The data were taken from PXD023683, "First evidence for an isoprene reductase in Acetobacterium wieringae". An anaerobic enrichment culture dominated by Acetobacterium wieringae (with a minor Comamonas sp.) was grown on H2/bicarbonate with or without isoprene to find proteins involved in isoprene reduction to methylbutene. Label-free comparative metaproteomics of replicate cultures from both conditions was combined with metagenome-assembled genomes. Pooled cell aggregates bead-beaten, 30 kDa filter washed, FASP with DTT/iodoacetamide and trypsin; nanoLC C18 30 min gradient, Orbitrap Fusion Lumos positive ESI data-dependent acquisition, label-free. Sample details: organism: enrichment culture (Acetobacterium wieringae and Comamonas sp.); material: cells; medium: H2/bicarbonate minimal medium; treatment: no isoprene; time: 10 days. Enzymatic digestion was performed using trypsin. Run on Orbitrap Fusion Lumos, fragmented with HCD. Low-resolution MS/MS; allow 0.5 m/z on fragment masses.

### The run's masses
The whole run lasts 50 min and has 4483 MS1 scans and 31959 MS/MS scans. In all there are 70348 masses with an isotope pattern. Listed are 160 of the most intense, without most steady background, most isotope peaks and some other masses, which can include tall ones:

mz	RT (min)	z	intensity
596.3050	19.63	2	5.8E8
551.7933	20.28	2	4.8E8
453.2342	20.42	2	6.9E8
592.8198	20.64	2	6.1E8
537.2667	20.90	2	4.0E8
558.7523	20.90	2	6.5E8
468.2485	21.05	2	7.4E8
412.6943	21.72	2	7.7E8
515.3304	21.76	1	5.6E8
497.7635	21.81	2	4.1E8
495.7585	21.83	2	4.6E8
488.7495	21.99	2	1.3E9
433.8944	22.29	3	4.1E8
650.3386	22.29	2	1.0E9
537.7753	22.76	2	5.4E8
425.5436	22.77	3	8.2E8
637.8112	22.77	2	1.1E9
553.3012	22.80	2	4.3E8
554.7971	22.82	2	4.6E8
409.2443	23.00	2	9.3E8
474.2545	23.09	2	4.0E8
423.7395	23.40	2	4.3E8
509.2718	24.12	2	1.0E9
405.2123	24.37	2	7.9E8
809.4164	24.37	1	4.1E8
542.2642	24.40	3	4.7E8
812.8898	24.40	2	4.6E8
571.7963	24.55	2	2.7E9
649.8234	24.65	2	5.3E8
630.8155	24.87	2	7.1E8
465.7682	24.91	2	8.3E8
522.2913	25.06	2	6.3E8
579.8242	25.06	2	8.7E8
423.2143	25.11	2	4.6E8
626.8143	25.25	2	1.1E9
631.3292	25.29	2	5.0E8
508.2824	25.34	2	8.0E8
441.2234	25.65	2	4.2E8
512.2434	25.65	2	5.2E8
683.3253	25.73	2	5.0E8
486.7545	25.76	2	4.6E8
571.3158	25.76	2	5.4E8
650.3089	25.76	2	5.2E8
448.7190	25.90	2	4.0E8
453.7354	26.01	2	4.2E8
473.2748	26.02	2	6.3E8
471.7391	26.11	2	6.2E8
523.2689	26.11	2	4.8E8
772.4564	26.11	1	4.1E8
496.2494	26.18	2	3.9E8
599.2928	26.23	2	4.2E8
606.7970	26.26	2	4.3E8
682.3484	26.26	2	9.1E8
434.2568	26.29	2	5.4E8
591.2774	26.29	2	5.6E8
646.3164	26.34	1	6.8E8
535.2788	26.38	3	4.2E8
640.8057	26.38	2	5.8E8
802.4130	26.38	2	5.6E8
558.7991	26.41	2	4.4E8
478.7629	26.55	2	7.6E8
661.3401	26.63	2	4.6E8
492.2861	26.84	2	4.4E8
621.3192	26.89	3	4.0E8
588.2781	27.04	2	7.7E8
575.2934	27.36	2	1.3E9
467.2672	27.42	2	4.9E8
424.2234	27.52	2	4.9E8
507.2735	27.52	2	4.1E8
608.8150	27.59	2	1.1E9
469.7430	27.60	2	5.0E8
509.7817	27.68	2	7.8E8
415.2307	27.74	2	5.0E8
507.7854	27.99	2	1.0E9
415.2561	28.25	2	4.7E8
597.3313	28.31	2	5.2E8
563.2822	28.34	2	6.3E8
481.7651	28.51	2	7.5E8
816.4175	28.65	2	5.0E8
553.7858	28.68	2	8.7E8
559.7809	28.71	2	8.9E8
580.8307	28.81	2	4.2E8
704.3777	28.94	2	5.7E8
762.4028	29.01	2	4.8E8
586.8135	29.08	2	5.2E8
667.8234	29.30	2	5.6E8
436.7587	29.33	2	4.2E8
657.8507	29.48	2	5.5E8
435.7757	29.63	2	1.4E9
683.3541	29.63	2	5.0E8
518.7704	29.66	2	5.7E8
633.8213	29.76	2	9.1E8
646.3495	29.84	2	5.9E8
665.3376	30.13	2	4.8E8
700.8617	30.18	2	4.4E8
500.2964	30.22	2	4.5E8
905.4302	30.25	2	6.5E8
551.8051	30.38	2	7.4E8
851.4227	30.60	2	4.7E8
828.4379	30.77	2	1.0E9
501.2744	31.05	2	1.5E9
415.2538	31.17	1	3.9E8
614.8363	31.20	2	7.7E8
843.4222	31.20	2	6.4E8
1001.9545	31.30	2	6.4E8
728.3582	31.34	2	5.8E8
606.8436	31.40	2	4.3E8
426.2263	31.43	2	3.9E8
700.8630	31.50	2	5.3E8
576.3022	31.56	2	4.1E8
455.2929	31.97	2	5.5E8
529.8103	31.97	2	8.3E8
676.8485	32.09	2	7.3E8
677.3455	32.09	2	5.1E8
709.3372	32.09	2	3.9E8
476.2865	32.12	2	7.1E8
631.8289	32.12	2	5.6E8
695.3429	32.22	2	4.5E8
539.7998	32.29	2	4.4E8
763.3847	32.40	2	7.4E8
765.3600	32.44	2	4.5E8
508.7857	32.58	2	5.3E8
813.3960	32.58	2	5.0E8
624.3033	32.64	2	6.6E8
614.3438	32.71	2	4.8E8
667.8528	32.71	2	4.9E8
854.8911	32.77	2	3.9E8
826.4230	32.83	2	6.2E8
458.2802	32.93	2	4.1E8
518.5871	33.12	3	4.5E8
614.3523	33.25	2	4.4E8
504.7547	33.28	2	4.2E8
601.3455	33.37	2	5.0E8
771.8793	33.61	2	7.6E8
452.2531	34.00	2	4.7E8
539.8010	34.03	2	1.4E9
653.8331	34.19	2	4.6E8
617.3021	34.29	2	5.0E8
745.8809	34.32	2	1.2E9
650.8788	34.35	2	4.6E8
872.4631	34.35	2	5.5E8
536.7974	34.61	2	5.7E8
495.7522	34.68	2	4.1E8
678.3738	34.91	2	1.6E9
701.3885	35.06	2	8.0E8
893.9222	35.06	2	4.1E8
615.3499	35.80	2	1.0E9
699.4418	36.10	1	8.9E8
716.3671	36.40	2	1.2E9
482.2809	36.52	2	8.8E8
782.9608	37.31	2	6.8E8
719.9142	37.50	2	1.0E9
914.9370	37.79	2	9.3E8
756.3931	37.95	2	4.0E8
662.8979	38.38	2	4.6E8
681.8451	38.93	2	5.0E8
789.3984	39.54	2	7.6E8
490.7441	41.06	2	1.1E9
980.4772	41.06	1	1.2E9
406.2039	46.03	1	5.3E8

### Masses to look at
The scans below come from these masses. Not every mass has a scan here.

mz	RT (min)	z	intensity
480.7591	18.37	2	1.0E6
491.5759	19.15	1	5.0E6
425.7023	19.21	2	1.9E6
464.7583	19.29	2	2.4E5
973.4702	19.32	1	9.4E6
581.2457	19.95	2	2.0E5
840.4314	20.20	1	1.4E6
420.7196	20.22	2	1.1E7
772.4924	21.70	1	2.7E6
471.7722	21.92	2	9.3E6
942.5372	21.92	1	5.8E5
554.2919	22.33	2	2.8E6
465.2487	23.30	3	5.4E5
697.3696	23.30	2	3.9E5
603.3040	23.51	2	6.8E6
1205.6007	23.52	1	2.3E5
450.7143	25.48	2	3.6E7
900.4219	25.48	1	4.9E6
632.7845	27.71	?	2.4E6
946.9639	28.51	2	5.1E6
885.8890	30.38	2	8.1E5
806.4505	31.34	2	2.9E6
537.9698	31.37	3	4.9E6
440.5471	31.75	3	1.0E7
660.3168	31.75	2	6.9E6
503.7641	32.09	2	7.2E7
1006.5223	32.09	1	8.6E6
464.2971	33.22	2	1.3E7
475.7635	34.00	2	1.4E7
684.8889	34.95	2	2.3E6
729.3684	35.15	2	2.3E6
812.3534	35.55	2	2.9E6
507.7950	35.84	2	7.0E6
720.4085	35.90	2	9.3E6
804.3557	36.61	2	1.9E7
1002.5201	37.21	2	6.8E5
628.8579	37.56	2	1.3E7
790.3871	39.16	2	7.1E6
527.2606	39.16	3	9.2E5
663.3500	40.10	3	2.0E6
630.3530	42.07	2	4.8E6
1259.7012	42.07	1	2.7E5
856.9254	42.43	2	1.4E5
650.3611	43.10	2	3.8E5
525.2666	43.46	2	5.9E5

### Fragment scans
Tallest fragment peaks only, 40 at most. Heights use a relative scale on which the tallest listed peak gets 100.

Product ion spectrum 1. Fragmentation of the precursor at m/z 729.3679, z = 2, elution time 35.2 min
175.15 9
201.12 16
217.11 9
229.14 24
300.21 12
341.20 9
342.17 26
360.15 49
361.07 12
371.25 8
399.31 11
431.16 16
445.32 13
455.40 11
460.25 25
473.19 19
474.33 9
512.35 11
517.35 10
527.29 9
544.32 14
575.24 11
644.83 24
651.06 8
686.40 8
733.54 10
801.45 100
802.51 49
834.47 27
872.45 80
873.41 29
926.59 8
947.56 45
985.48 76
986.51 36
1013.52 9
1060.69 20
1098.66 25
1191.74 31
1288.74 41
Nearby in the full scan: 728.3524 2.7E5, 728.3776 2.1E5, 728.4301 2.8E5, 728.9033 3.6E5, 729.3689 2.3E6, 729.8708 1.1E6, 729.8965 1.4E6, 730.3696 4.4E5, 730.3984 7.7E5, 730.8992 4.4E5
Top candidate: IDMILAPEDGVER
Confidence: firm, 99%
Explained peaks: 175.15 [y1], 201.12 [a2], 229.14 [b2], 342.17 [b3-H2O], 360.15 [b3], 361.07 [b3 13C], 445.32 [a4], 460.25 [y4], 473.19 [b4], 575.24 [y5], 686.40 [y6-H2O], 801.45 [y7], 802.51 [y7 13C], 872.45 [y8], 873.41 [y8 13C], 985.48 [y9], 986.51 [y9 13C], 1098.66 [y10]

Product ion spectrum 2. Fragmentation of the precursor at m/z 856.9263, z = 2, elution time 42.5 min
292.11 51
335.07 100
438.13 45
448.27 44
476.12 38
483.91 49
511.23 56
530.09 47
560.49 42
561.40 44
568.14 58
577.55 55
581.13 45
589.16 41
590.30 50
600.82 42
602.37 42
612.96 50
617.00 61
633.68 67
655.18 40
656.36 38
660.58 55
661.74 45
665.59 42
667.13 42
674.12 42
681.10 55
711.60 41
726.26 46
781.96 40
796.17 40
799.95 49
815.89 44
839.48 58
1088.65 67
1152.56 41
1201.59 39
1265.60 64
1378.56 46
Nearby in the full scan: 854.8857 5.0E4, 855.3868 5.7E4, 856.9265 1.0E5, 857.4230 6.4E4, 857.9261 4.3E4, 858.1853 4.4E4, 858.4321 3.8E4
Top candidate: none found

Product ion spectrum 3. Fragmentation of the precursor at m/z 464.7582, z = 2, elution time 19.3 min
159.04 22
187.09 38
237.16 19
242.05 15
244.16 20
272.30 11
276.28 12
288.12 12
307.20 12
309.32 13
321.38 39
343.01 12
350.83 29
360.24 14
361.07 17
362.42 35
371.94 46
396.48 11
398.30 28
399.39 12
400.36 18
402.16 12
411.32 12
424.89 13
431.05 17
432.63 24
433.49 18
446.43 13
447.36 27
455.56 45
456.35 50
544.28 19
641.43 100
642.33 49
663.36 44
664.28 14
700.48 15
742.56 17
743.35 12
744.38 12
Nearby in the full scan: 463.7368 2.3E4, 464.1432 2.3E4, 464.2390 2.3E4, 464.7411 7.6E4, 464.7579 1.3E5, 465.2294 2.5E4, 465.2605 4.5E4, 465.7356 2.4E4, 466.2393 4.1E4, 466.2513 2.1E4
Top candidate: DATPAKTPK
Confidence: tentative, 60%
Close rivals: something else (tentative, 40%)
Explained peaks: 159.04 [a2], 187.09 [b2], 237.16 [y4++], 244.16 [y2], 288.12 [b3], 321.38 [y6++], 371.94 [y7++], 455.56 [p-H2O++], 544.28 [y5], 641.43 [y6], 642.33 [y6 13C], 742.56 [y7]

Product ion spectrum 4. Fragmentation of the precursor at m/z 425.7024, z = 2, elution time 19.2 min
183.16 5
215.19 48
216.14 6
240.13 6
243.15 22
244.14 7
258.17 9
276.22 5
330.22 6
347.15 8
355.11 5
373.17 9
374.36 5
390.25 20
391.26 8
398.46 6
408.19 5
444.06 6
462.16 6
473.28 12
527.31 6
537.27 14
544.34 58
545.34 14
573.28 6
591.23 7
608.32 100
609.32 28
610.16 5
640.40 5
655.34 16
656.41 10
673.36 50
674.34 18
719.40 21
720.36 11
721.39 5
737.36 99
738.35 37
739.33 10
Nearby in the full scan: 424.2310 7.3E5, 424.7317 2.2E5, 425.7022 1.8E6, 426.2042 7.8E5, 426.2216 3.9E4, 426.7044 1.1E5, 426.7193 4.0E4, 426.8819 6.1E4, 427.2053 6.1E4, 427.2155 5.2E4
Top candidate: IEAM(ox)NEK
Confidence: good, 95%
Explained peaks: 215.19 [a2], 243.15 [b2], 258.17 [y2-H2O], 276.22 [y2], 373.17 [y3-NH3], 390.25 [y3], 537.27 [y4], 591.23 [y5-NH3], 608.32 [y5], 609.32 [y5 13C], 719.40 [y6-H2O], 737.36 [y6], 738.35 [y6 13C]

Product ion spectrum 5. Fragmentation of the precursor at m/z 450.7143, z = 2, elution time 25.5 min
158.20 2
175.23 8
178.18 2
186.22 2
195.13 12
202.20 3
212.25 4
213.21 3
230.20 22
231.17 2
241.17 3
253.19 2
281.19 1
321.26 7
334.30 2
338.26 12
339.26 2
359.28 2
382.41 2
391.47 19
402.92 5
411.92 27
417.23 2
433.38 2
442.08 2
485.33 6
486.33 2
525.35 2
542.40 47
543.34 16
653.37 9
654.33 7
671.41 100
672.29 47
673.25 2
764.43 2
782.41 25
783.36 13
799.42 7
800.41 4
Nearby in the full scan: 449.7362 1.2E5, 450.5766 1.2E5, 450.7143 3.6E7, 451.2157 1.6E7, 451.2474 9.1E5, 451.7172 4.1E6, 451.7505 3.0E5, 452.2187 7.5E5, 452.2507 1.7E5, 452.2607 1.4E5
Top candidate: TQEGFYR
Confidence: firm, 99%
Explained peaks: 175.23 [y1], 202.20 [a2], 212.25 [b2-H2O], 230.20 [b2], 321.26 [y2-NH3], 338.26 [y2], 359.28 [b3], 391.47 [y6-H2O++], 485.33 [y3], 486.33 [y3 13C], 542.40 [y4], 543.34 [y4 13C], 653.37 [y5-H2O], 671.41 [y5], 672.29 [y5 13C], 782.41 [y6-NH3], 783.36 [y6-NH3 13C], 799.42 [y6], 800.41 [y6 13C]

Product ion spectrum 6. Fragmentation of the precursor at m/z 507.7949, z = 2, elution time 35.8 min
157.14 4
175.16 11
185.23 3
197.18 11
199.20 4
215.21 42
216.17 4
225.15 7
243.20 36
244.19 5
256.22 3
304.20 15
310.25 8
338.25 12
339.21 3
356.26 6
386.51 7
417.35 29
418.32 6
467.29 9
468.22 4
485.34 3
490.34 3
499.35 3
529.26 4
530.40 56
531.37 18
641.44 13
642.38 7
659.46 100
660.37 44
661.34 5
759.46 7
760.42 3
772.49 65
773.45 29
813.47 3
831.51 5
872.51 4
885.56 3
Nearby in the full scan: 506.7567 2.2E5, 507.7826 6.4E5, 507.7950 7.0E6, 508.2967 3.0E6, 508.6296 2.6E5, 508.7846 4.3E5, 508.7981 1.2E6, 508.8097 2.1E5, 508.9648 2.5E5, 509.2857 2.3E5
Top candidate: ELIELIER
Confidence: firm, 98%
Explained peaks: 157.14 [y1-H2O], 175.16 [y1], 215.21 [a2], 225.15 [b2-H2O], 243.20 [b2], 304.20 [y2], 338.25 [b3-H2O], 356.26 [b3], 417.35 [y3], 418.32 [y3 13C], 467.29 [b4-H2O], 468.22 [b4-H2O 13C], 485.34 [b4], 530.40 [y4], 531.37 [y4 13C], 641.44 [y5-H2O], 659.46 [y5], 660.37 [y5 13C], 772.49 [y6], 773.45 [y6 13C], 885.56 [y7]

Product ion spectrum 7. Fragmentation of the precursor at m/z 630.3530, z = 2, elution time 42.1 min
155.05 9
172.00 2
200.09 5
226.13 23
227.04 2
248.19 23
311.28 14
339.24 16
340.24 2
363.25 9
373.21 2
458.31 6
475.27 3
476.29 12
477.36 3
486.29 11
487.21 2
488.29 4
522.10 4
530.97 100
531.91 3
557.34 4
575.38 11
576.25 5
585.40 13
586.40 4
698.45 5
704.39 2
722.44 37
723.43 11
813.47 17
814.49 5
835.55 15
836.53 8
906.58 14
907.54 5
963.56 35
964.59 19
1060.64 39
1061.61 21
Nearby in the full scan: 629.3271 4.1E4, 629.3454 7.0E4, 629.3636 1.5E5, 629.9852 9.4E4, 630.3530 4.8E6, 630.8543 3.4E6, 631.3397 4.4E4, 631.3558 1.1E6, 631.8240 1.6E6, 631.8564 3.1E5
Top candidate: (carb)-GVPGAIFVIDTK
Confidence: good, 85%
Close rivals: something else (speculative, 15%)
Explained peaks: 172.00 [a2], 200.09 [b2], 248.19 [y2], 363.25 [y3], 458.31 [y4-H2O], 476.29 [y4], 477.36 [y4 13C], 530.97 [y10++], 557.34 [y5-H2O], 575.38 [y5], 576.25 [y5 13C], 704.39 [y6-H2O], 722.44 [y6], 723.43 [y6 13C], 835.55 [y7], 836.53 [y7 13C], 906.58 [y8], 907.54 [y8 13C], 963.56 [y9], 964.59 [y9 13C], 1060.64 [y10], 1061.61 [y10 13C]

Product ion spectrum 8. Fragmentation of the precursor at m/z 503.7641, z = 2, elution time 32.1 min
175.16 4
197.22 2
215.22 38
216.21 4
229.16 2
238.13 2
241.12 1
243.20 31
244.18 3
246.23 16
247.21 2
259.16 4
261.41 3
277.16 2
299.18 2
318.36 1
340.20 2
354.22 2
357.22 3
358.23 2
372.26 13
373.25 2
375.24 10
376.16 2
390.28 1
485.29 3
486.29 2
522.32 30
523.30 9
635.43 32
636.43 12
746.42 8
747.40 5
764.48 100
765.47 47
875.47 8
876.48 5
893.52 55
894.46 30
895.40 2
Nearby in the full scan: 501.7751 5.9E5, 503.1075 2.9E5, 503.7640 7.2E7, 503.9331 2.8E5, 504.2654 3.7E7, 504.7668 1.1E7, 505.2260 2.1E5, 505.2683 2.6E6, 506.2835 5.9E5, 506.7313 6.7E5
Top candidate: IEELFEAR
Confidence: firm, 99%
Explained peaks: 175.16 [y1], 215.22 [a2], 229.16 [y2-NH3], 243.20 [b2], 246.23 [y2], 354.22 [b3-H2O], 357.22 [y3-H2O], 372.26 [b3], 373.25 [b3 13C], 375.24 [y3], 376.16 [y3 13C], 485.29 [b4], 522.32 [y4], 523.30 [y4 13C], 635.43 [y5], 636.43 [y5 13C], 746.42 [y6-H2O], 764.48 [y6], 765.47 [y6 13C], 875.47 [y7-H2O], 893.52 [y7], 894.46 [y7 13C]

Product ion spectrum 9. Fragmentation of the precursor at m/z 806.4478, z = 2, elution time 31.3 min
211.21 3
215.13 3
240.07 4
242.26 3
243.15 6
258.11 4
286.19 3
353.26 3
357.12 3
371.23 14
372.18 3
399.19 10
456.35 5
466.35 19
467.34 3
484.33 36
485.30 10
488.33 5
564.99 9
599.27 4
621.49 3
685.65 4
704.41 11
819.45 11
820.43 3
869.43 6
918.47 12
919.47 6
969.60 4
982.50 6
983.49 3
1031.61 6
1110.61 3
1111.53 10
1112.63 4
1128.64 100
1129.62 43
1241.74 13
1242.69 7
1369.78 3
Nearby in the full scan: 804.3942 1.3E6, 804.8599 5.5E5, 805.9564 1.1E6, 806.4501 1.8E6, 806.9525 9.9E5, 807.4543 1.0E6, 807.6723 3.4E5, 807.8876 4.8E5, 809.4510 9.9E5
Top candidate: IEKLPIVDSENNLK
Confidence: firm, 99%
Explained peaks: 215.13 [a2], 242.26 [y2-H2O], 243.15 [b2], 353.26 [b3-H2O], 371.23 [b3], 372.18 [b3 13C], 456.35 [a4], 466.35 [b4-H2O], 484.33 [b4], 485.30 [b4 13C], 488.33 [y4], 564.99 [y10++], 599.27 [y5-H2O], 621.49 [y11++], 685.65 [y12++], 704.41 [y6], 819.45 [y7], 820.43 [y7 13C], 918.47 [y8], 919.47 [y8 13C], 1031.61 [y9], 1110.61 [y10-H2O], 1111.53 [y10-NH3], 1112.63 [y10-NH3 13C], 1128.64 [y10], 1129.62 [y10 13C], 1241.74 [y11], 1242.69 [y11 13C], 1369.78 [y12]

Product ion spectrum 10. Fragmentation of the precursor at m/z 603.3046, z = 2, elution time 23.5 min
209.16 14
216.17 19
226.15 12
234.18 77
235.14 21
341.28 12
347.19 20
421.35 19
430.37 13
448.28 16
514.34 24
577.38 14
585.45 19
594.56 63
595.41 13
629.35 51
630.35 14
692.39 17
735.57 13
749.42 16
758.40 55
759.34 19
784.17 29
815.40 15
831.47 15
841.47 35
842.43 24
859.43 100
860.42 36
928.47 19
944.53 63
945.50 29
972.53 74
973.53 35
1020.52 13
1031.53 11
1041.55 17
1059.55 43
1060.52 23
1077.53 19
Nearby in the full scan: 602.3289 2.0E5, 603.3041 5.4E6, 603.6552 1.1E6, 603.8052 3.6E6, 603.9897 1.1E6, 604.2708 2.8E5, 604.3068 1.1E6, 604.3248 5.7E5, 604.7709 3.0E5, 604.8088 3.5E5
Top candidate: RLEDDETLSK
Confidence: firm, 99%
Explained peaks: 216.17 [y2-H2O], 234.18 [y2], 347.19 [y3], 430.37 [b7++ or y4-H2O], 448.28 [y4], 514.34 [b4], 577.38 [y5], 594.56 [p-H2O++], 629.35 [b5], 630.35 [b5 13C], 692.39 [y6], 758.40 [b6], 759.34 [b6 13C], 831.47 [a7], 841.47 [b7-H2O], 859.43 [b7], 860.42 [b7 13C], 972.53 [b8], 973.53 [b8 13C], 1031.53 [y9-H2O or a9], 1041.55 [b9-H2O], 1059.55 [b9], 1060.52 [b9 13C]

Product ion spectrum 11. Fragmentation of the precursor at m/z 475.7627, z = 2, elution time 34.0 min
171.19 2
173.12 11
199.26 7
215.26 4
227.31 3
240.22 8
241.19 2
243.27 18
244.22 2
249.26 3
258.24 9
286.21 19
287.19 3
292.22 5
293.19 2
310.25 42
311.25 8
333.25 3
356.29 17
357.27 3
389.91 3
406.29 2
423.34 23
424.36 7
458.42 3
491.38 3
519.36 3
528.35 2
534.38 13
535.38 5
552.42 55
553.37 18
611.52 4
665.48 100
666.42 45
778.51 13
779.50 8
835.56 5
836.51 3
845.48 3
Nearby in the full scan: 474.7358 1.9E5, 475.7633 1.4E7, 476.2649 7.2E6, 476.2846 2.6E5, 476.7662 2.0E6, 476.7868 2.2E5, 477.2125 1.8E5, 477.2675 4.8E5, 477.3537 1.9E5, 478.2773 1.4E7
Top candidate: DGLIEIYK
Confidence: firm, 99%
Explained peaks: 173.12 [b2], 258.24 [a3], 286.21 [b3], 292.22 [y2-H2O], 310.25 [y2], 333.25 [y5++], 389.91 [y6++], 406.29 [y3-NH3], 423.34 [y3], 424.36 [y3 13C], 528.35 [b5], 534.38 [y4-H2O], 552.42 [y4], 553.37 [y4 13C], 665.48 [y5], 666.42 [y5 13C], 778.51 [y6], 779.50 [y6 13C], 835.56 [y7], 836.51 [y7 13C]

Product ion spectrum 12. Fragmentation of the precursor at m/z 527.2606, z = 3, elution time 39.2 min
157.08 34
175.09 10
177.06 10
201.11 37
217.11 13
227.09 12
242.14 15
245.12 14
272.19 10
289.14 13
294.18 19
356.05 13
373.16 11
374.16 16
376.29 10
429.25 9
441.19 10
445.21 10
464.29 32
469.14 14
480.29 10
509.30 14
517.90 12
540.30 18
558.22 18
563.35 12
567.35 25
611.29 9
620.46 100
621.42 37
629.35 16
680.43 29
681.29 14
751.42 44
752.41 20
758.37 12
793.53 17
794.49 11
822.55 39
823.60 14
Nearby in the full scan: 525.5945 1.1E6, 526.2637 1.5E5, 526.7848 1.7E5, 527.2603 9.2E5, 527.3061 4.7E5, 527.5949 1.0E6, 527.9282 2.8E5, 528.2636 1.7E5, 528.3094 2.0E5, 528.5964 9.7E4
Top candidate: EDEIAAEAMGVGLFK
Confidence: firm, 99%
Explained peaks: 217.11 [a2], 227.09 [b2-H2O], 245.12 [b2], 294.18 [y2], 356.05 [b3-H2O], 374.16 [b3], 376.29 [y7++], 464.29 [y4], 469.14 [b4-H2O], 509.30 [b10++], 540.30 [b5-H2O], 558.22 [b5], 563.35 [y5], 611.29 [b6-H2O], 620.46 [y6], 621.42 [y6 13C], 629.35 [b6], 751.42 [y7], 752.41 [y7 13C], 758.37 [b7], 822.55 [y8], 823.60 [y8 13C]

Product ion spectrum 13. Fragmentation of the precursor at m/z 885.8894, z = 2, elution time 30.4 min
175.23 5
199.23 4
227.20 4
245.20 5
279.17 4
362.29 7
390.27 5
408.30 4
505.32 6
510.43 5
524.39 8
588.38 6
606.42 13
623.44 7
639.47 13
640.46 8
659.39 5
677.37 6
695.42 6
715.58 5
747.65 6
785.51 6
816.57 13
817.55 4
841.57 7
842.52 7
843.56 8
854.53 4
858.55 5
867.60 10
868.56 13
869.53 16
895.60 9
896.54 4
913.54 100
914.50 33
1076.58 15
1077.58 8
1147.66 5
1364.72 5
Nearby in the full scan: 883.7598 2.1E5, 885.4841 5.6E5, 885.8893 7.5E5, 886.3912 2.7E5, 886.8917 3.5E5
Top candidate: EDYDTAYPPLTDDQK
Confidence: firm, 99%
Explained peaks: 227.20 [b2-H2O], 245.20 [b2], 408.30 [b3], 588.38 [y5-H2O], 606.42 [y5], 677.37 [b6-H2O], 695.42 [b6], 816.57 [y7], 817.55 [y7 13C], 858.55 [b7], 895.60 [y8-H2O], 913.54 [y8], 914.50 [y8 13C], 1076.58 [y9], 1077.58 [y9 13C]

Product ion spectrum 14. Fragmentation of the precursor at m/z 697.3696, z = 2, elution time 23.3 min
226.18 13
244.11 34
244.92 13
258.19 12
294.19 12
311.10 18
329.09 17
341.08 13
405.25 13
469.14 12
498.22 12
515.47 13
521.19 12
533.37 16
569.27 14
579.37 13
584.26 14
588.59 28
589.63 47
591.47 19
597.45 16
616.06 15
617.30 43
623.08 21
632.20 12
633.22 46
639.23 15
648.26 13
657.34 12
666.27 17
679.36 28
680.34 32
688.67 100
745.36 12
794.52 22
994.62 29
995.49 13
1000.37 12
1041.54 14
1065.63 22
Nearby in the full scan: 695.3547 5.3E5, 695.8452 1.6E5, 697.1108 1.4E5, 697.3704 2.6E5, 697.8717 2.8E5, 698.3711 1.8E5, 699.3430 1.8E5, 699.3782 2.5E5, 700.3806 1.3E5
Top candidate: EAQASLKDKEFK
Confidence: firm, 99%
Explained peaks: 294.19 [y2], 311.10 [b3-H2O], 329.09 [b3], 405.25 [y3-H2O], 469.14 [b5-H2O], 533.37 [y4-H2O or y9++], 597.45 [y10++], 633.22 [y11++], 666.27 [y5], 688.67 [p-H2O++], 794.52 [y6], 994.62 [y8], 995.49 [y8 13C], 1065.63 [y9]

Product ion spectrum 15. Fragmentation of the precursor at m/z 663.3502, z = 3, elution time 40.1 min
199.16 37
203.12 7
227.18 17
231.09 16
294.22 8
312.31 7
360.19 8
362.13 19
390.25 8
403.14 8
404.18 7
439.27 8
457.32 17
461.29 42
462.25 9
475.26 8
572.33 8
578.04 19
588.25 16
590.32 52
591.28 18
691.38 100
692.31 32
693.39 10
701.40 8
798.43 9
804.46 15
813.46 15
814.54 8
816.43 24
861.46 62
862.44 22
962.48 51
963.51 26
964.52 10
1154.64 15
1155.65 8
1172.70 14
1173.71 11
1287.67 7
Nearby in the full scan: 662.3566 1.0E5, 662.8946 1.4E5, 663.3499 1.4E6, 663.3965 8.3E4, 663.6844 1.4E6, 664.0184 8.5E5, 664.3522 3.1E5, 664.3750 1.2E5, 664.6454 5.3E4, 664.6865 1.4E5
Top candidate: IITEMIDPLTGITEAQSR
Confidence: firm, 99%
Explained peaks: 199.16 [a2], 227.18 [b2], 231.09 [y4++], 390.25 [y3], 439.27 [b4-H2O], 457.32 [b4], 461.29 [y4], 462.25 [y4 13C], 572.33 [y5-H2O], 578.04 [y11-H2O++], 588.25 [b5], 590.32 [y5], 591.28 [y5 13C], 691.38 [y6], 692.31 [y6 13C], 701.40 [b6], 798.43 [b7-H2O], 804.46 [y7], 816.43 [b7], 861.46 [y8], 862.44 [y8 13C], 962.48 [y9], 963.51 [y9 13C], 1154.64 [y11-H2O], 1172.70 [y11], 1173.71 [y11 13C], 1287.67 [y12]

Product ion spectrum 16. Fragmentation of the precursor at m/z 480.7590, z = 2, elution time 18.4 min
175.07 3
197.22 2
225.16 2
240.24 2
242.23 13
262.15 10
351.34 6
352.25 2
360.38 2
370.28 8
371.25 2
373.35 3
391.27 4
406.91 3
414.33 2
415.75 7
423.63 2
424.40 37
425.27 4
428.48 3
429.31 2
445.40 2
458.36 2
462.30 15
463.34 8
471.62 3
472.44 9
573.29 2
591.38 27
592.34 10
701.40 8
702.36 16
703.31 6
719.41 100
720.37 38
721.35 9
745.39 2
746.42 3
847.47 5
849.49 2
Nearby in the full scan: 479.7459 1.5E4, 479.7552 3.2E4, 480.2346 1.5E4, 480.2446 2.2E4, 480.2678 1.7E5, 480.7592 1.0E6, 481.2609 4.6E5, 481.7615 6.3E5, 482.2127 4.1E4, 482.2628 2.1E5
Top candidate: LKQEAESR
Confidence: firm, 99%
Explained peaks: 175.07 [y1], 225.16 [b2-NH3], 242.23 [b2], 262.15 [y2], 360.38 [y6++], 370.28 [b3], 371.25 [b3 13C], 391.27 [y3], 424.40 [y7++], 462.30 [y4], 573.29 [y5-H2O], 591.38 [y5], 592.34 [y5 13C], 701.40 [y6-H2O], 702.36 [y6-NH3], 703.31 [y6-NH3 13C], 719.41 [y6], 720.37 [y6 13C], 847.47 [y7]

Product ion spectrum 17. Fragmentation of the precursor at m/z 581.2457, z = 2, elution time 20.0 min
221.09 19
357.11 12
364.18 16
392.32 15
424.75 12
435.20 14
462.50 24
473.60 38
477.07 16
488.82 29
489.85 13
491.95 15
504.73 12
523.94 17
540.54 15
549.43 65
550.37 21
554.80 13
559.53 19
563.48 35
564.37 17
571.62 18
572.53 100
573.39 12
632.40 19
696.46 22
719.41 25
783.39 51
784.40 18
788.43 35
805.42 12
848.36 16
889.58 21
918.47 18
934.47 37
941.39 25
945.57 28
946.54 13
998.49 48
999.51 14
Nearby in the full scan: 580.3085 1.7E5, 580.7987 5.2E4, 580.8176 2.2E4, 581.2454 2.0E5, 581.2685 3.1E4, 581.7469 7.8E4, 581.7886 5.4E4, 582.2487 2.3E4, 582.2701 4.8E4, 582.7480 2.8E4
Top candidate: YGGTSM(ox)GSTER
Confidence: firm, 99%
Explained peaks: 221.09 [b2], 392.32 [y7++], 549.43 [y5], 550.37 [y5 13C], 572.53 [p-H2O++], 696.46 [y6], 783.39 [y7], 784.40 [y7 13C], 941.39 [y9], 998.49 [y10], 999.51 [y10 13C]

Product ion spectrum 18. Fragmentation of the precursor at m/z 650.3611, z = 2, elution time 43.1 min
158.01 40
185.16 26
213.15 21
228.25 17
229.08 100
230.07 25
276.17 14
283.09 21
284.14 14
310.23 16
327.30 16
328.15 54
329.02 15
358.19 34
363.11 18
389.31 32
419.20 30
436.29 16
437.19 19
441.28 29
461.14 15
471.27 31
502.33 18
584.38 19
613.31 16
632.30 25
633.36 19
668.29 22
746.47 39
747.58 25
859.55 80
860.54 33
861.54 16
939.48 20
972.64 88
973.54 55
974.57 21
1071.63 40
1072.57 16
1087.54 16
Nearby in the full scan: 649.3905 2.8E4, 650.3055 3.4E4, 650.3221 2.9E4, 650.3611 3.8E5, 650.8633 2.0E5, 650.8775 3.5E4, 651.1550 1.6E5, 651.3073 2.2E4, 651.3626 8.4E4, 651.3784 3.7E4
Top candidate: (carb)-NAVLIDEIIEK
Confidence: good, 90%
Explained peaks: 158.01 [b1], 229.08 [b2], 276.17 [y2], 310.23 [b3-H2O], 328.15 [b3], 389.31 [y3], 441.28 [b4], 502.33 [y4], 613.31 [y5-H2O], 746.47 [y6], 859.55 [y7], 860.54 [y7 13C], 972.64 [y8], 973.54 [y8 13C], 1071.63 [y9], 1072.57 [y9 13C]

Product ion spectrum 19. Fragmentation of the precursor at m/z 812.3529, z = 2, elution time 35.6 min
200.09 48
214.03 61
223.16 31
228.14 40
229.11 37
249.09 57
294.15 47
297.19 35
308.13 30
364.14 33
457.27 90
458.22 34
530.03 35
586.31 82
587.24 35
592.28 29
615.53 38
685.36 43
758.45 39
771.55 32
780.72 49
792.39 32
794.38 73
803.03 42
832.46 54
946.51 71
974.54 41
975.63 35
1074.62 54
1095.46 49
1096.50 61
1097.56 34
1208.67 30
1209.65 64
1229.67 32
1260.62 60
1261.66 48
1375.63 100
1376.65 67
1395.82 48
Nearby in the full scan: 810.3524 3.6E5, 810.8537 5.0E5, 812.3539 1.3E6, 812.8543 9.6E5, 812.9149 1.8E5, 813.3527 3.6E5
Top candidate: TM(ox)DGEQNFVEYFK
Confidence: firm, 99%
Explained peaks: 249.09 [b2], 294.15 [y2], 364.14 [b3], 457.27 [y3], 458.22 [y3 13C], 586.31 [y4], 587.24 [y4 13C], 685.36 [y5], 792.39 [b7], 803.03 [p-H2O++], 832.46 [y6], 946.51 [y7], 1074.62 [y8], 1260.62 [y10], 1261.66 [y10 13C], 1375.63 [y11], 1376.65 [y11 13C]

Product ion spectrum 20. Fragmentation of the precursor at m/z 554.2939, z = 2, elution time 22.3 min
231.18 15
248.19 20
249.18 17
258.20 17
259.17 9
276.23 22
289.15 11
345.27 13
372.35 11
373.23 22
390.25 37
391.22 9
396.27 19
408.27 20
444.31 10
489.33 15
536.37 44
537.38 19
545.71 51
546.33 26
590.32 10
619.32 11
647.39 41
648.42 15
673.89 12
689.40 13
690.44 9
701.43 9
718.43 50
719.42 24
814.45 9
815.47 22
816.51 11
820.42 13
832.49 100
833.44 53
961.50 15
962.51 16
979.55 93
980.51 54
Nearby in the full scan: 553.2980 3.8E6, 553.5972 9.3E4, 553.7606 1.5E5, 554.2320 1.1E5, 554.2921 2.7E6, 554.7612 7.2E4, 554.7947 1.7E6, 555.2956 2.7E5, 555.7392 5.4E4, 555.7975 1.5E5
Top candidate: KFNAGTVNEK
Confidence: firm, 99%
Explained peaks: 248.19 [a2], 258.20 [b2-H2O or y2-H2O], 276.23 [y2 or b2], 372.35 [b3-H2O], 373.23 [b3-NH3 or y3-NH3], 390.25 [y3 or b3], 444.31 [b4-NH3], 489.33 [y4], 545.71 [p-H2O++], 590.32 [y5], 619.32 [b6], 647.39 [y6], 648.42 [y6 13C], 701.43 [b7-NH3 or y7-NH3], 718.43 [y7], 719.42 [y7 13C], 814.45 [b8-H2O or y8-H2O], 815.47 [b8-NH3 or y8-NH3], 832.49 [y8], 833.44 [y8 13C], 961.50 [b9], 962.51 [y9-NH3], 979.55 [y9], 980.51 [y9 13C]

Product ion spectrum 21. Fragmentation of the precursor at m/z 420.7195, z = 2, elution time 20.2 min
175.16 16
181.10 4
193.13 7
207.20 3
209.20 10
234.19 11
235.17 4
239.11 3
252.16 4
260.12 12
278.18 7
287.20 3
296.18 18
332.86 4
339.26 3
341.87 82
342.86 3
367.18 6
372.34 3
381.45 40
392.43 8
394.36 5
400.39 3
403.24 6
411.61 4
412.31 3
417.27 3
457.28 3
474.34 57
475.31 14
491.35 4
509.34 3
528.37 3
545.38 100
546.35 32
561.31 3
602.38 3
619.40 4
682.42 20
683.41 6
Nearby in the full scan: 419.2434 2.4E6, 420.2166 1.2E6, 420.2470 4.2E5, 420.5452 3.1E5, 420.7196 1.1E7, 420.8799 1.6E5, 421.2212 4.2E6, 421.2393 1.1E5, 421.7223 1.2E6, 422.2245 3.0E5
Top candidate: ASHAIDAR
Confidence: firm, 98%
Explained peaks: 175.16 [y1], 278.18 [b3-H2O], 296.18 [b3], 339.26 [a4], 341.87 [y6++], 367.18 [b4], 457.28 [y4-NH3], 474.34 [y4], 475.31 [y4 13C], 528.37 [y5-NH3], 545.38 [y5], 546.35 [y5 13C], 682.42 [y6], 683.41 [y6 13C]

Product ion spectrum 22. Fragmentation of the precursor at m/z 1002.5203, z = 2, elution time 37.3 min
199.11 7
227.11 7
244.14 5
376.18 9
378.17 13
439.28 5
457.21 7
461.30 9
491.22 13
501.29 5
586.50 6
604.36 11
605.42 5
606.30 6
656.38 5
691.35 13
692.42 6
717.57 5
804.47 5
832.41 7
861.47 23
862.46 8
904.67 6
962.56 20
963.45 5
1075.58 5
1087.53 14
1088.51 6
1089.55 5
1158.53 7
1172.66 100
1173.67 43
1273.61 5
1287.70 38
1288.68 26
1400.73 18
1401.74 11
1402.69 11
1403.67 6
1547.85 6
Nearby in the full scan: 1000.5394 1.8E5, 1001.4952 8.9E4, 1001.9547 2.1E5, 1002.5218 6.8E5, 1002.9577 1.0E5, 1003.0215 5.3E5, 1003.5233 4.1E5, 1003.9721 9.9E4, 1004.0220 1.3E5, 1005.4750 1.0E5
Compared with scan 15, the neutral mass is about 16.00 Da heavier. The peaks in common include that scan's b2, b4, y4, y6, y8, y9, y11 and y12. Moved by the same mass: that scan's b5 to 604.36, b6 to 717.57, b7 to 832.41.
Top candidate: IITEM(ox)IDPLTGITEAQSR
Confidence: firm, 99%
Explained peaks: 199.11 [a2], 227.11 [b2], 244.14 [y2-H2O], 439.28 [b4-H2O], 457.21 [b4], 461.30 [y4], 604.36 [b5], 605.42 [b5 13C], 691.35 [y6], 692.42 [y6 13C], 717.57 [b6], 832.41 [b7], 861.47 [y8], 862.46 [y8 13C], 962.56 [y9], 963.45 [y9 13C], 1075.58 [y10], 1172.66 [y11], 1173.67 [y11 13C], 1287.70 [y12], 1288.68 [y12 13C], 1400.73 [y13], 1401.74 [y13 13C], 1547.85 [y14]

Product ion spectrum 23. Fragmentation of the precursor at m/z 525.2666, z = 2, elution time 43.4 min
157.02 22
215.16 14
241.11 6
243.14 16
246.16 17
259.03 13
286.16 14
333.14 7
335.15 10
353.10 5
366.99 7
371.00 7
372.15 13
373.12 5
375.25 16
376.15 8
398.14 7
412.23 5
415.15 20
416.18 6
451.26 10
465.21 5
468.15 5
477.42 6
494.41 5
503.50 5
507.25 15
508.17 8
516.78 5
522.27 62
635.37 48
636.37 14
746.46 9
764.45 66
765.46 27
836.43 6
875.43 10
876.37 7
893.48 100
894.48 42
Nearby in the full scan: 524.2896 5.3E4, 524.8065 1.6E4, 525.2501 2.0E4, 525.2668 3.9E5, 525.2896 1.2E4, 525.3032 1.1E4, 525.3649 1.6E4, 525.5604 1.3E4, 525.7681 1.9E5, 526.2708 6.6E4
Against scan 8, this peptide measures about 43.01 Da heavier. Recurring here: scan 8's y2, y3, y4, y5, y6 and y7. Shifted by that mass: that scan's b2 to 286.16, b3 to 415.15.
Top candidate: (carb)-IEELFEAR
Confidence: fair, 80%
Close rivals: something else (speculative, 20%)
Explained peaks: 157.02 [b1], 246.16 [y2], 286.16 [b2], 375.25 [y3], 398.14 [b3-NH3], 415.15 [b3], 416.18 [b3 13C], 522.27 [y4], 635.37 [y5], 636.37 [y5 13C], 746.46 [y6-H2O], 764.45 [y6], 765.46 [y6 13C], 875.43 [b7], 893.48 [y7], 894.48 [y7 13C]

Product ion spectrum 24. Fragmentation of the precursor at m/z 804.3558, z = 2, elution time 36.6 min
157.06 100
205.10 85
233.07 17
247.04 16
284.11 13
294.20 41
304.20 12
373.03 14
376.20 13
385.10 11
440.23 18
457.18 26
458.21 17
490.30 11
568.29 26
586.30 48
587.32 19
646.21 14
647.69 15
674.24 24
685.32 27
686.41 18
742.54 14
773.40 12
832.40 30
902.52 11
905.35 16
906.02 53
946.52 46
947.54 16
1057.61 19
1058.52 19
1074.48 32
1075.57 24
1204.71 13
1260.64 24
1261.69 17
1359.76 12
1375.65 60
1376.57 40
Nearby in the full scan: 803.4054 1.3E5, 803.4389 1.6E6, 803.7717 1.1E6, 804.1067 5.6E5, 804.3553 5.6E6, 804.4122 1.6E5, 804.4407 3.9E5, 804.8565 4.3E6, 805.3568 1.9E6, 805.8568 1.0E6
Against scan 19, the neutral mass is about 15.99 Da lighter. The peaks in common include that scan's y3, y4, y5, y6, y7, y8, y10 and y11. Shifted by that mass: scan 19's b2 to 233.07.
Top candidate: TMDGEQNFVEYFK
Confidence: firm, 99%
Explained peaks: 205.10 [a2], 233.07 [b2], 294.20 [y2], 440.23 [y3-NH3], 457.18 [y3], 568.29 [y4-H2O], 586.30 [y4], 587.32 [y4 13C], 685.32 [y5], 832.40 [y6], 905.35 [b8-H2O], 946.52 [y7], 947.54 [y7 13C], 1074.48 [y8], 1075.57 [y8 13C], 1260.64 [y10], 1261.69 [y10 13C], 1375.65 [y11], 1376.57 [y11 13C]

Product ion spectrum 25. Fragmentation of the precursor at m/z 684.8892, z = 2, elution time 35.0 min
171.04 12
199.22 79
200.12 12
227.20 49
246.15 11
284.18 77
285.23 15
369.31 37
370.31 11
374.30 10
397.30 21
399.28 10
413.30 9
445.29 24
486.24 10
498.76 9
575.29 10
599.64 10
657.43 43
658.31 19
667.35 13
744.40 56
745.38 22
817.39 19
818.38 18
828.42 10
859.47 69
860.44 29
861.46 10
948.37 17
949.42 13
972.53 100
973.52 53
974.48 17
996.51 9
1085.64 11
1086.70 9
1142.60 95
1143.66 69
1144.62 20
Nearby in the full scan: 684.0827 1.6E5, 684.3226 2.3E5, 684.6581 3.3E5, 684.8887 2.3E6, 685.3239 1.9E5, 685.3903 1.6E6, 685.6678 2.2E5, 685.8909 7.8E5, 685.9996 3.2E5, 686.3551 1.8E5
Top candidate: IIGILDSPDAGAVK
Confidence: firm, 99%
Explained peaks: 199.22 [a2], 227.20 [b2], 246.15 [y2], 284.18 [b3], 369.31 [a4], 374.30 [y4], 397.30 [b4], 445.29 [y5], 657.43 [y7], 658.31 [y7 13C], 744.40 [y8], 745.38 [y8 13C], 859.47 [y9], 860.44 [y9 13C], 972.53 [y10], 973.52 [y10 13C], 1085.64 [y11], 1086.70 [y11 13C], 1142.60 [y12], 1143.66 [y12 13C]

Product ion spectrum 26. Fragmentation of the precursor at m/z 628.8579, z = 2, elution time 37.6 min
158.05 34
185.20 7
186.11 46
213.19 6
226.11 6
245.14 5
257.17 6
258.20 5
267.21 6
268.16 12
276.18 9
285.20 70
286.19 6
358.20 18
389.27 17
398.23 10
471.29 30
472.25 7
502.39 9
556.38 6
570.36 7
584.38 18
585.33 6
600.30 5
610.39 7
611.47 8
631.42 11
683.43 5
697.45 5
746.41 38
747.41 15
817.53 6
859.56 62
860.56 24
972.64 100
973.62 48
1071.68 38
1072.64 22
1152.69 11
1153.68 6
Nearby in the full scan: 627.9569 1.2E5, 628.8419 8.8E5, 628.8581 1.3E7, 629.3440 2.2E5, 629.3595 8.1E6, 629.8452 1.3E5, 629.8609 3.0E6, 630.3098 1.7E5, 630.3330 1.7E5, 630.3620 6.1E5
Compared with scan 18, the neutral mass is about 43.01 Da lighter. Recurring here: scan 18's y2, y3, y4, y6, y7, y8 and y9. Moved by the same mass: scan 18's b2 to 186.11, b3 to 285.20, b4 to 398.23.
Top candidate: NAVLIDEIIEK
Confidence: firm, 99%
Explained peaks: 158.05 [a2], 186.11 [b2], 257.17 [a3], 267.21 [b3-H2O], 268.16 [b3-NH3], 276.18 [y2], 285.20 [b3], 389.27 [y3], 398.23 [b4], 502.39 [y4], 631.42 [y5], 746.41 [y6], 747.41 [y6 13C], 859.56 [y7], 860.56 [y7 13C], 972.64 [y8], 973.62 [y8 13C], 1071.68 [y9], 1072.64 [y9 13C]

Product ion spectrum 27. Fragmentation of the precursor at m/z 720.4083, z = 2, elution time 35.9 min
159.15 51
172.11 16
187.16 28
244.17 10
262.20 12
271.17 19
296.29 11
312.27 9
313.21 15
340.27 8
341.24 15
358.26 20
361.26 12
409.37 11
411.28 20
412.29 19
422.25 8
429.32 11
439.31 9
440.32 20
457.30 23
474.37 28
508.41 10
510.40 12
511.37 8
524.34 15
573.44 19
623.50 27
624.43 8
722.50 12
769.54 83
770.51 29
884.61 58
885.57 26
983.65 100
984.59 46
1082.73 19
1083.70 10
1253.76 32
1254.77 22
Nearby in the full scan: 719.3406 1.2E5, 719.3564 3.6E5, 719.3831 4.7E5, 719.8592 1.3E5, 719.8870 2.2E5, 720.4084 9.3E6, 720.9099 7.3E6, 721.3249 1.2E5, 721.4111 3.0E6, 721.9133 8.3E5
Top candidate: SVGNVVDPVVLVDK
Confidence: firm, 99%
Explained peaks: 159.15 [a2], 187.16 [b2], 244.17 [b3], 262.20 [y2], 340.27 [b4-H2O], 341.24 [b4-NH3], 358.26 [b4], 361.26 [y3], 429.32 [a5], 439.31 [b5-H2O], 440.32 [b5-NH3], 457.30 [b5], 474.37 [y4], 573.44 [y5], 769.54 [y7], 770.51 [y7 13C], 884.61 [y8], 885.57 [y8 13C], 983.65 [y9], 984.59 [y9 13C], 1082.73 [y10], 1083.70 [y10 13C], 1253.76 [y12], 1254.77 [y12 13C]

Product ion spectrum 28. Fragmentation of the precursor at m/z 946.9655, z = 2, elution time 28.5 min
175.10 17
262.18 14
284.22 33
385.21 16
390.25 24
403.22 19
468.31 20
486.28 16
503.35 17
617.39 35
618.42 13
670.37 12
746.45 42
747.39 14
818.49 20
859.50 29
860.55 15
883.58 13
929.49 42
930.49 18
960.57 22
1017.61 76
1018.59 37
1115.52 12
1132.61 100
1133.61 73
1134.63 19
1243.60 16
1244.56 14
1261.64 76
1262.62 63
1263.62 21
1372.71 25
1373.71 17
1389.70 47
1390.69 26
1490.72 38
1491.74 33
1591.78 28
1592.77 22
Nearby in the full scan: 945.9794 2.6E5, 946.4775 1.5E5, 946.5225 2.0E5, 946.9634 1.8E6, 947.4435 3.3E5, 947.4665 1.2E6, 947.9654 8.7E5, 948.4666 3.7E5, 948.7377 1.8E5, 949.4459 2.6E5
Top candidate: TSITTQEN(deam)GTIENIQSR
Confidence: good, 90%
Explained peaks: 175.10 [y1], 262.18 [y2], 284.22 [b3-H2O], 385.21 [b4-H2O], 390.25 [y3], 403.22 [b4], 486.28 [b5-H2O or y4-NH3], 503.35 [y4], 617.39 [y5], 618.42 [y5 13C], 746.45 [y6], 747.39 [y6 13C], 859.50 [y7], 860.55 [y7 13C], 960.57 [y8], 1017.61 [y9], 1018.59 [y9 13C], 1115.52 [y10-NH3], 1132.61 [y10], 1133.61 [y10 13C], 1243.60 [y11-H2O], 1244.56 [y11-H2O 13C], 1261.64 [y11], 1262.62 [y11 13C], 1372.71 [y12-NH3 or b13-H2O], 1389.70 [y12], 1390.69 [b13], 1490.72 [y13], 1491.74 [y13 13C], 1591.78 [y14], 1592.77 [y14 13C]

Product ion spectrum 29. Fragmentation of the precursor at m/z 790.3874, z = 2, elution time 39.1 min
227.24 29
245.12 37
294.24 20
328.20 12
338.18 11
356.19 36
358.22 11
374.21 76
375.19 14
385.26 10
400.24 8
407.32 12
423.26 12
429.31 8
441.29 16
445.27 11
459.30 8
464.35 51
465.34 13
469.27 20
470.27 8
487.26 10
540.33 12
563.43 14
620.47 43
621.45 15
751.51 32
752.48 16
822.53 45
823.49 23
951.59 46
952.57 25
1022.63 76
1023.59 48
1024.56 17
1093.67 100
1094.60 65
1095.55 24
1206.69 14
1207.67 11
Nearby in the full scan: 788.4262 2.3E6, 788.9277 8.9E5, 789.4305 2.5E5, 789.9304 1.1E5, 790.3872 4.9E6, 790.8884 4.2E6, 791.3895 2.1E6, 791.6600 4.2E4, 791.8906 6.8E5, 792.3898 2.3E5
The same neutral mass as scan 12, in a different charge state and at about the same time. The peaks in common include scan 12's b2, b3, y2, y4, y5, y6, y7 and y8.
Top candidate: EDEIAAEAMGVGLFK
Confidence: firm, 99%
Explained peaks: 227.24 [b2-H2O], 245.12 [b2], 294.24 [y2], 356.19 [b3-H2O], 374.21 [b3], 375.19 [b3 13C], 407.32 [y3], 459.30 [a4], 464.35 [y4], 465.34 [y4 13C], 469.27 [b4-H2O], 470.27 [b4-H2O 13C], 487.26 [b4], 540.33 [b5-H2O], 563.43 [y5], 620.47 [y6], 621.45 [y6 13C], 751.51 [y7], 752.48 [y7 13C], 822.53 [y8], 823.49 [y8 13C], 951.59 [y9], 952.57 [y9 13C], 1022.63 [y10], 1023.59 [y10 13C], 1093.67 [y11], 1094.60 [y11 13C], 1206.69 [y12], 1207.67 [y12 13C]

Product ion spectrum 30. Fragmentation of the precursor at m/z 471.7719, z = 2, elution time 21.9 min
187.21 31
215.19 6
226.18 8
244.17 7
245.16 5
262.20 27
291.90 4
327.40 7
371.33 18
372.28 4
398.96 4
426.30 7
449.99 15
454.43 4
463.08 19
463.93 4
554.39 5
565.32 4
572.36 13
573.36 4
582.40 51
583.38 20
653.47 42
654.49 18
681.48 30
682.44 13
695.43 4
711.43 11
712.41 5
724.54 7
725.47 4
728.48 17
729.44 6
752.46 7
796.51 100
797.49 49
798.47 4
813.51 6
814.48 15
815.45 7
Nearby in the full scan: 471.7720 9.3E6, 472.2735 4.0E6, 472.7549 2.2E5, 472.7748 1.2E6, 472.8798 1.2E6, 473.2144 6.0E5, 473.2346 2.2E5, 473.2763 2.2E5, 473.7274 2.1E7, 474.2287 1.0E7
Top candidate: TIRPNVDK
Confidence: firm, 99%
Explained peaks: 187.21 [a2], 215.19 [b2], 244.17 [y2-H2O], 262.20 [y2], 371.33 [b3], 372.28 [b3 13C], 463.08 [p-H2O++], 565.32 [b5-NH3], 572.36 [y5], 573.36 [y5 13C], 582.40 [b5], 583.38 [b5 13C], 681.48 [b6], 682.44 [b6 13C], 711.43 [y6-NH3], 712.41 [y6-NH3 13C], 728.48 [y6], 729.44 [y6 13C], 796.51 [b7], 797.49 [b7 13C]

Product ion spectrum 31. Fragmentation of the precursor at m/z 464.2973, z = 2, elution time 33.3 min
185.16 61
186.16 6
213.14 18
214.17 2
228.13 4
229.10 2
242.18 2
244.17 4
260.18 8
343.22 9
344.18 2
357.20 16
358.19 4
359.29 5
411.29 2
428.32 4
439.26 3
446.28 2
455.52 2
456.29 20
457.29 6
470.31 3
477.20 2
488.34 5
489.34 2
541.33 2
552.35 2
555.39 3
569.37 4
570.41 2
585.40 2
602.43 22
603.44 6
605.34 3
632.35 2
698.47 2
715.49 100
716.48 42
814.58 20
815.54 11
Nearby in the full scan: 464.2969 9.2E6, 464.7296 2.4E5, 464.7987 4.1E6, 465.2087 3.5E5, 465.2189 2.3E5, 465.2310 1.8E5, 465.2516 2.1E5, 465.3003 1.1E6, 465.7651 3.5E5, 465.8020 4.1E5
Top candidate: LVINEVIK
Confidence: good, 95%
Explained peaks: 185.16 [a2], 213.14 [b2], 260.18 [y2], 359.29 [y3], 470.31 [y4-H2O], 488.34 [y4], 489.34 [y4 13C], 552.35 [b5-NH3], 569.37 [b5], 570.41 [b5 13C], 602.43 [y5], 603.44 [y5 13C], 715.49 [y6], 716.48 [y6 13C], 814.58 [y7], 815.54 [y7 13C]

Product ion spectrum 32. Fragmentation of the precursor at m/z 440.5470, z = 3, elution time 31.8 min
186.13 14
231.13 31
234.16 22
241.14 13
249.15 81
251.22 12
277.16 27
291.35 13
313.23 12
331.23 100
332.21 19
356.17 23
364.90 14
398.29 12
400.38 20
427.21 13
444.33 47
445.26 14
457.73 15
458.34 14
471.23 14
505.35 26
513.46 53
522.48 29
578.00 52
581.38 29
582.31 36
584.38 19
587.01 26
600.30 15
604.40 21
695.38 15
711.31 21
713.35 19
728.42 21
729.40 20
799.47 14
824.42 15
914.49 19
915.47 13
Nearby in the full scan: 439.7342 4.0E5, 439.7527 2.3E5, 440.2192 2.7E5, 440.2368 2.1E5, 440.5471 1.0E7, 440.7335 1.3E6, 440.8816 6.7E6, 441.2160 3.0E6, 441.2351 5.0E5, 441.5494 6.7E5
Top candidate: FEEDAFHLPSK
Confidence: firm, 99%
Explained peaks: 234.16 [y2], 249.15 [a2], 277.16 [b2], 291.35 [y5++], 313.23 [y3-H2O], 331.23 [y3], 364.90 [y6++], 400.38 [y7++], 444.33 [y4], 445.26 [y4 13C], 457.73 [y8++], 513.46 [y9-H2O++], 522.48 [y9++], 581.38 [y5], 587.01 [y10++], 728.42 [y6], 799.47 [y7], 914.49 [y8], 915.47 [y8 13C]

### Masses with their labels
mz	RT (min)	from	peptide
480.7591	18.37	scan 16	LKQEAESR
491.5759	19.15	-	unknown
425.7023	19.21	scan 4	IEAM(ox)NEK
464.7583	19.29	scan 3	DATPAKTPK (uncertain)
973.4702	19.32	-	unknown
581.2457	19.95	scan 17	YGGTSM(ox)GSTER
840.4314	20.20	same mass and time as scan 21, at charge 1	ASHAIDAR
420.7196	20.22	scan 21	ASHAIDAR
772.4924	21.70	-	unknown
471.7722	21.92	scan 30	TIRPNVDK
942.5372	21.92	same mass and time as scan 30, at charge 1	TIRPNVDK
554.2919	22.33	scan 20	KFNAGTVNEK
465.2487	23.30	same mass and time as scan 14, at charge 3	EAQASLKDKEFK
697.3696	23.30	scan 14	EAQASLKDKEFK
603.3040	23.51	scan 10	RLEDDETLSK
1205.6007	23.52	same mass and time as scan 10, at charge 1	RLEDDETLSK
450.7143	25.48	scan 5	TQEGFYR
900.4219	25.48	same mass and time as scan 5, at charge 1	TQEGFYR
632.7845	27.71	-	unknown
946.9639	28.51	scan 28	TSITTQEN(deam)GTIENIQSR
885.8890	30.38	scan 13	EDYDTAYPPLTDDQK
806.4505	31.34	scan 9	IEKLPIVDSENNLK
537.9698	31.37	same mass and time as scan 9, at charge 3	IEKLPIVDSENNLK
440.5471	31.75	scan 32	FEEDAFHLPSK
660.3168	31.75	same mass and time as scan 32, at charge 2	FEEDAFHLPSK
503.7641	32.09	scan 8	IEELFEAR
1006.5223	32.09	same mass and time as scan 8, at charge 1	IEELFEAR
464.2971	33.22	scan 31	LVINEVIK
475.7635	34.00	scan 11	DGLIEIYK
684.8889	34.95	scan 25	IIGILDSPDAGAVK
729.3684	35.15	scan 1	IDMILAPEDGVER
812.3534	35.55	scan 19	TM(ox)DGEQNFVEYFK
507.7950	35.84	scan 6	ELIELIER
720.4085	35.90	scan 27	SVGNVVDPVVLVDK
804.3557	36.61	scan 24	TMDGEQNFVEYFK
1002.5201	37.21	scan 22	IITEM(ox)IDPLTGITEAQSR
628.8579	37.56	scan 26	NAVLIDEIIEK
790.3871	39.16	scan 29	EDEIAAEAMGVGLFK
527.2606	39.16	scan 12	EDEIAAEAMGVGLFK
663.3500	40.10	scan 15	IITEMIDPLTGITEAQSR
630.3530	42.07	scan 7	(carb)-GVPGAIFVIDTK
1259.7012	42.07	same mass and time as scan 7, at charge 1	(carb)-GVPGAIFVIDTK
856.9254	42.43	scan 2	unknown
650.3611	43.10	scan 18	(carb)-NAVLIDEIIEK
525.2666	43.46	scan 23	(carb)-IEELFEAR (uncertain)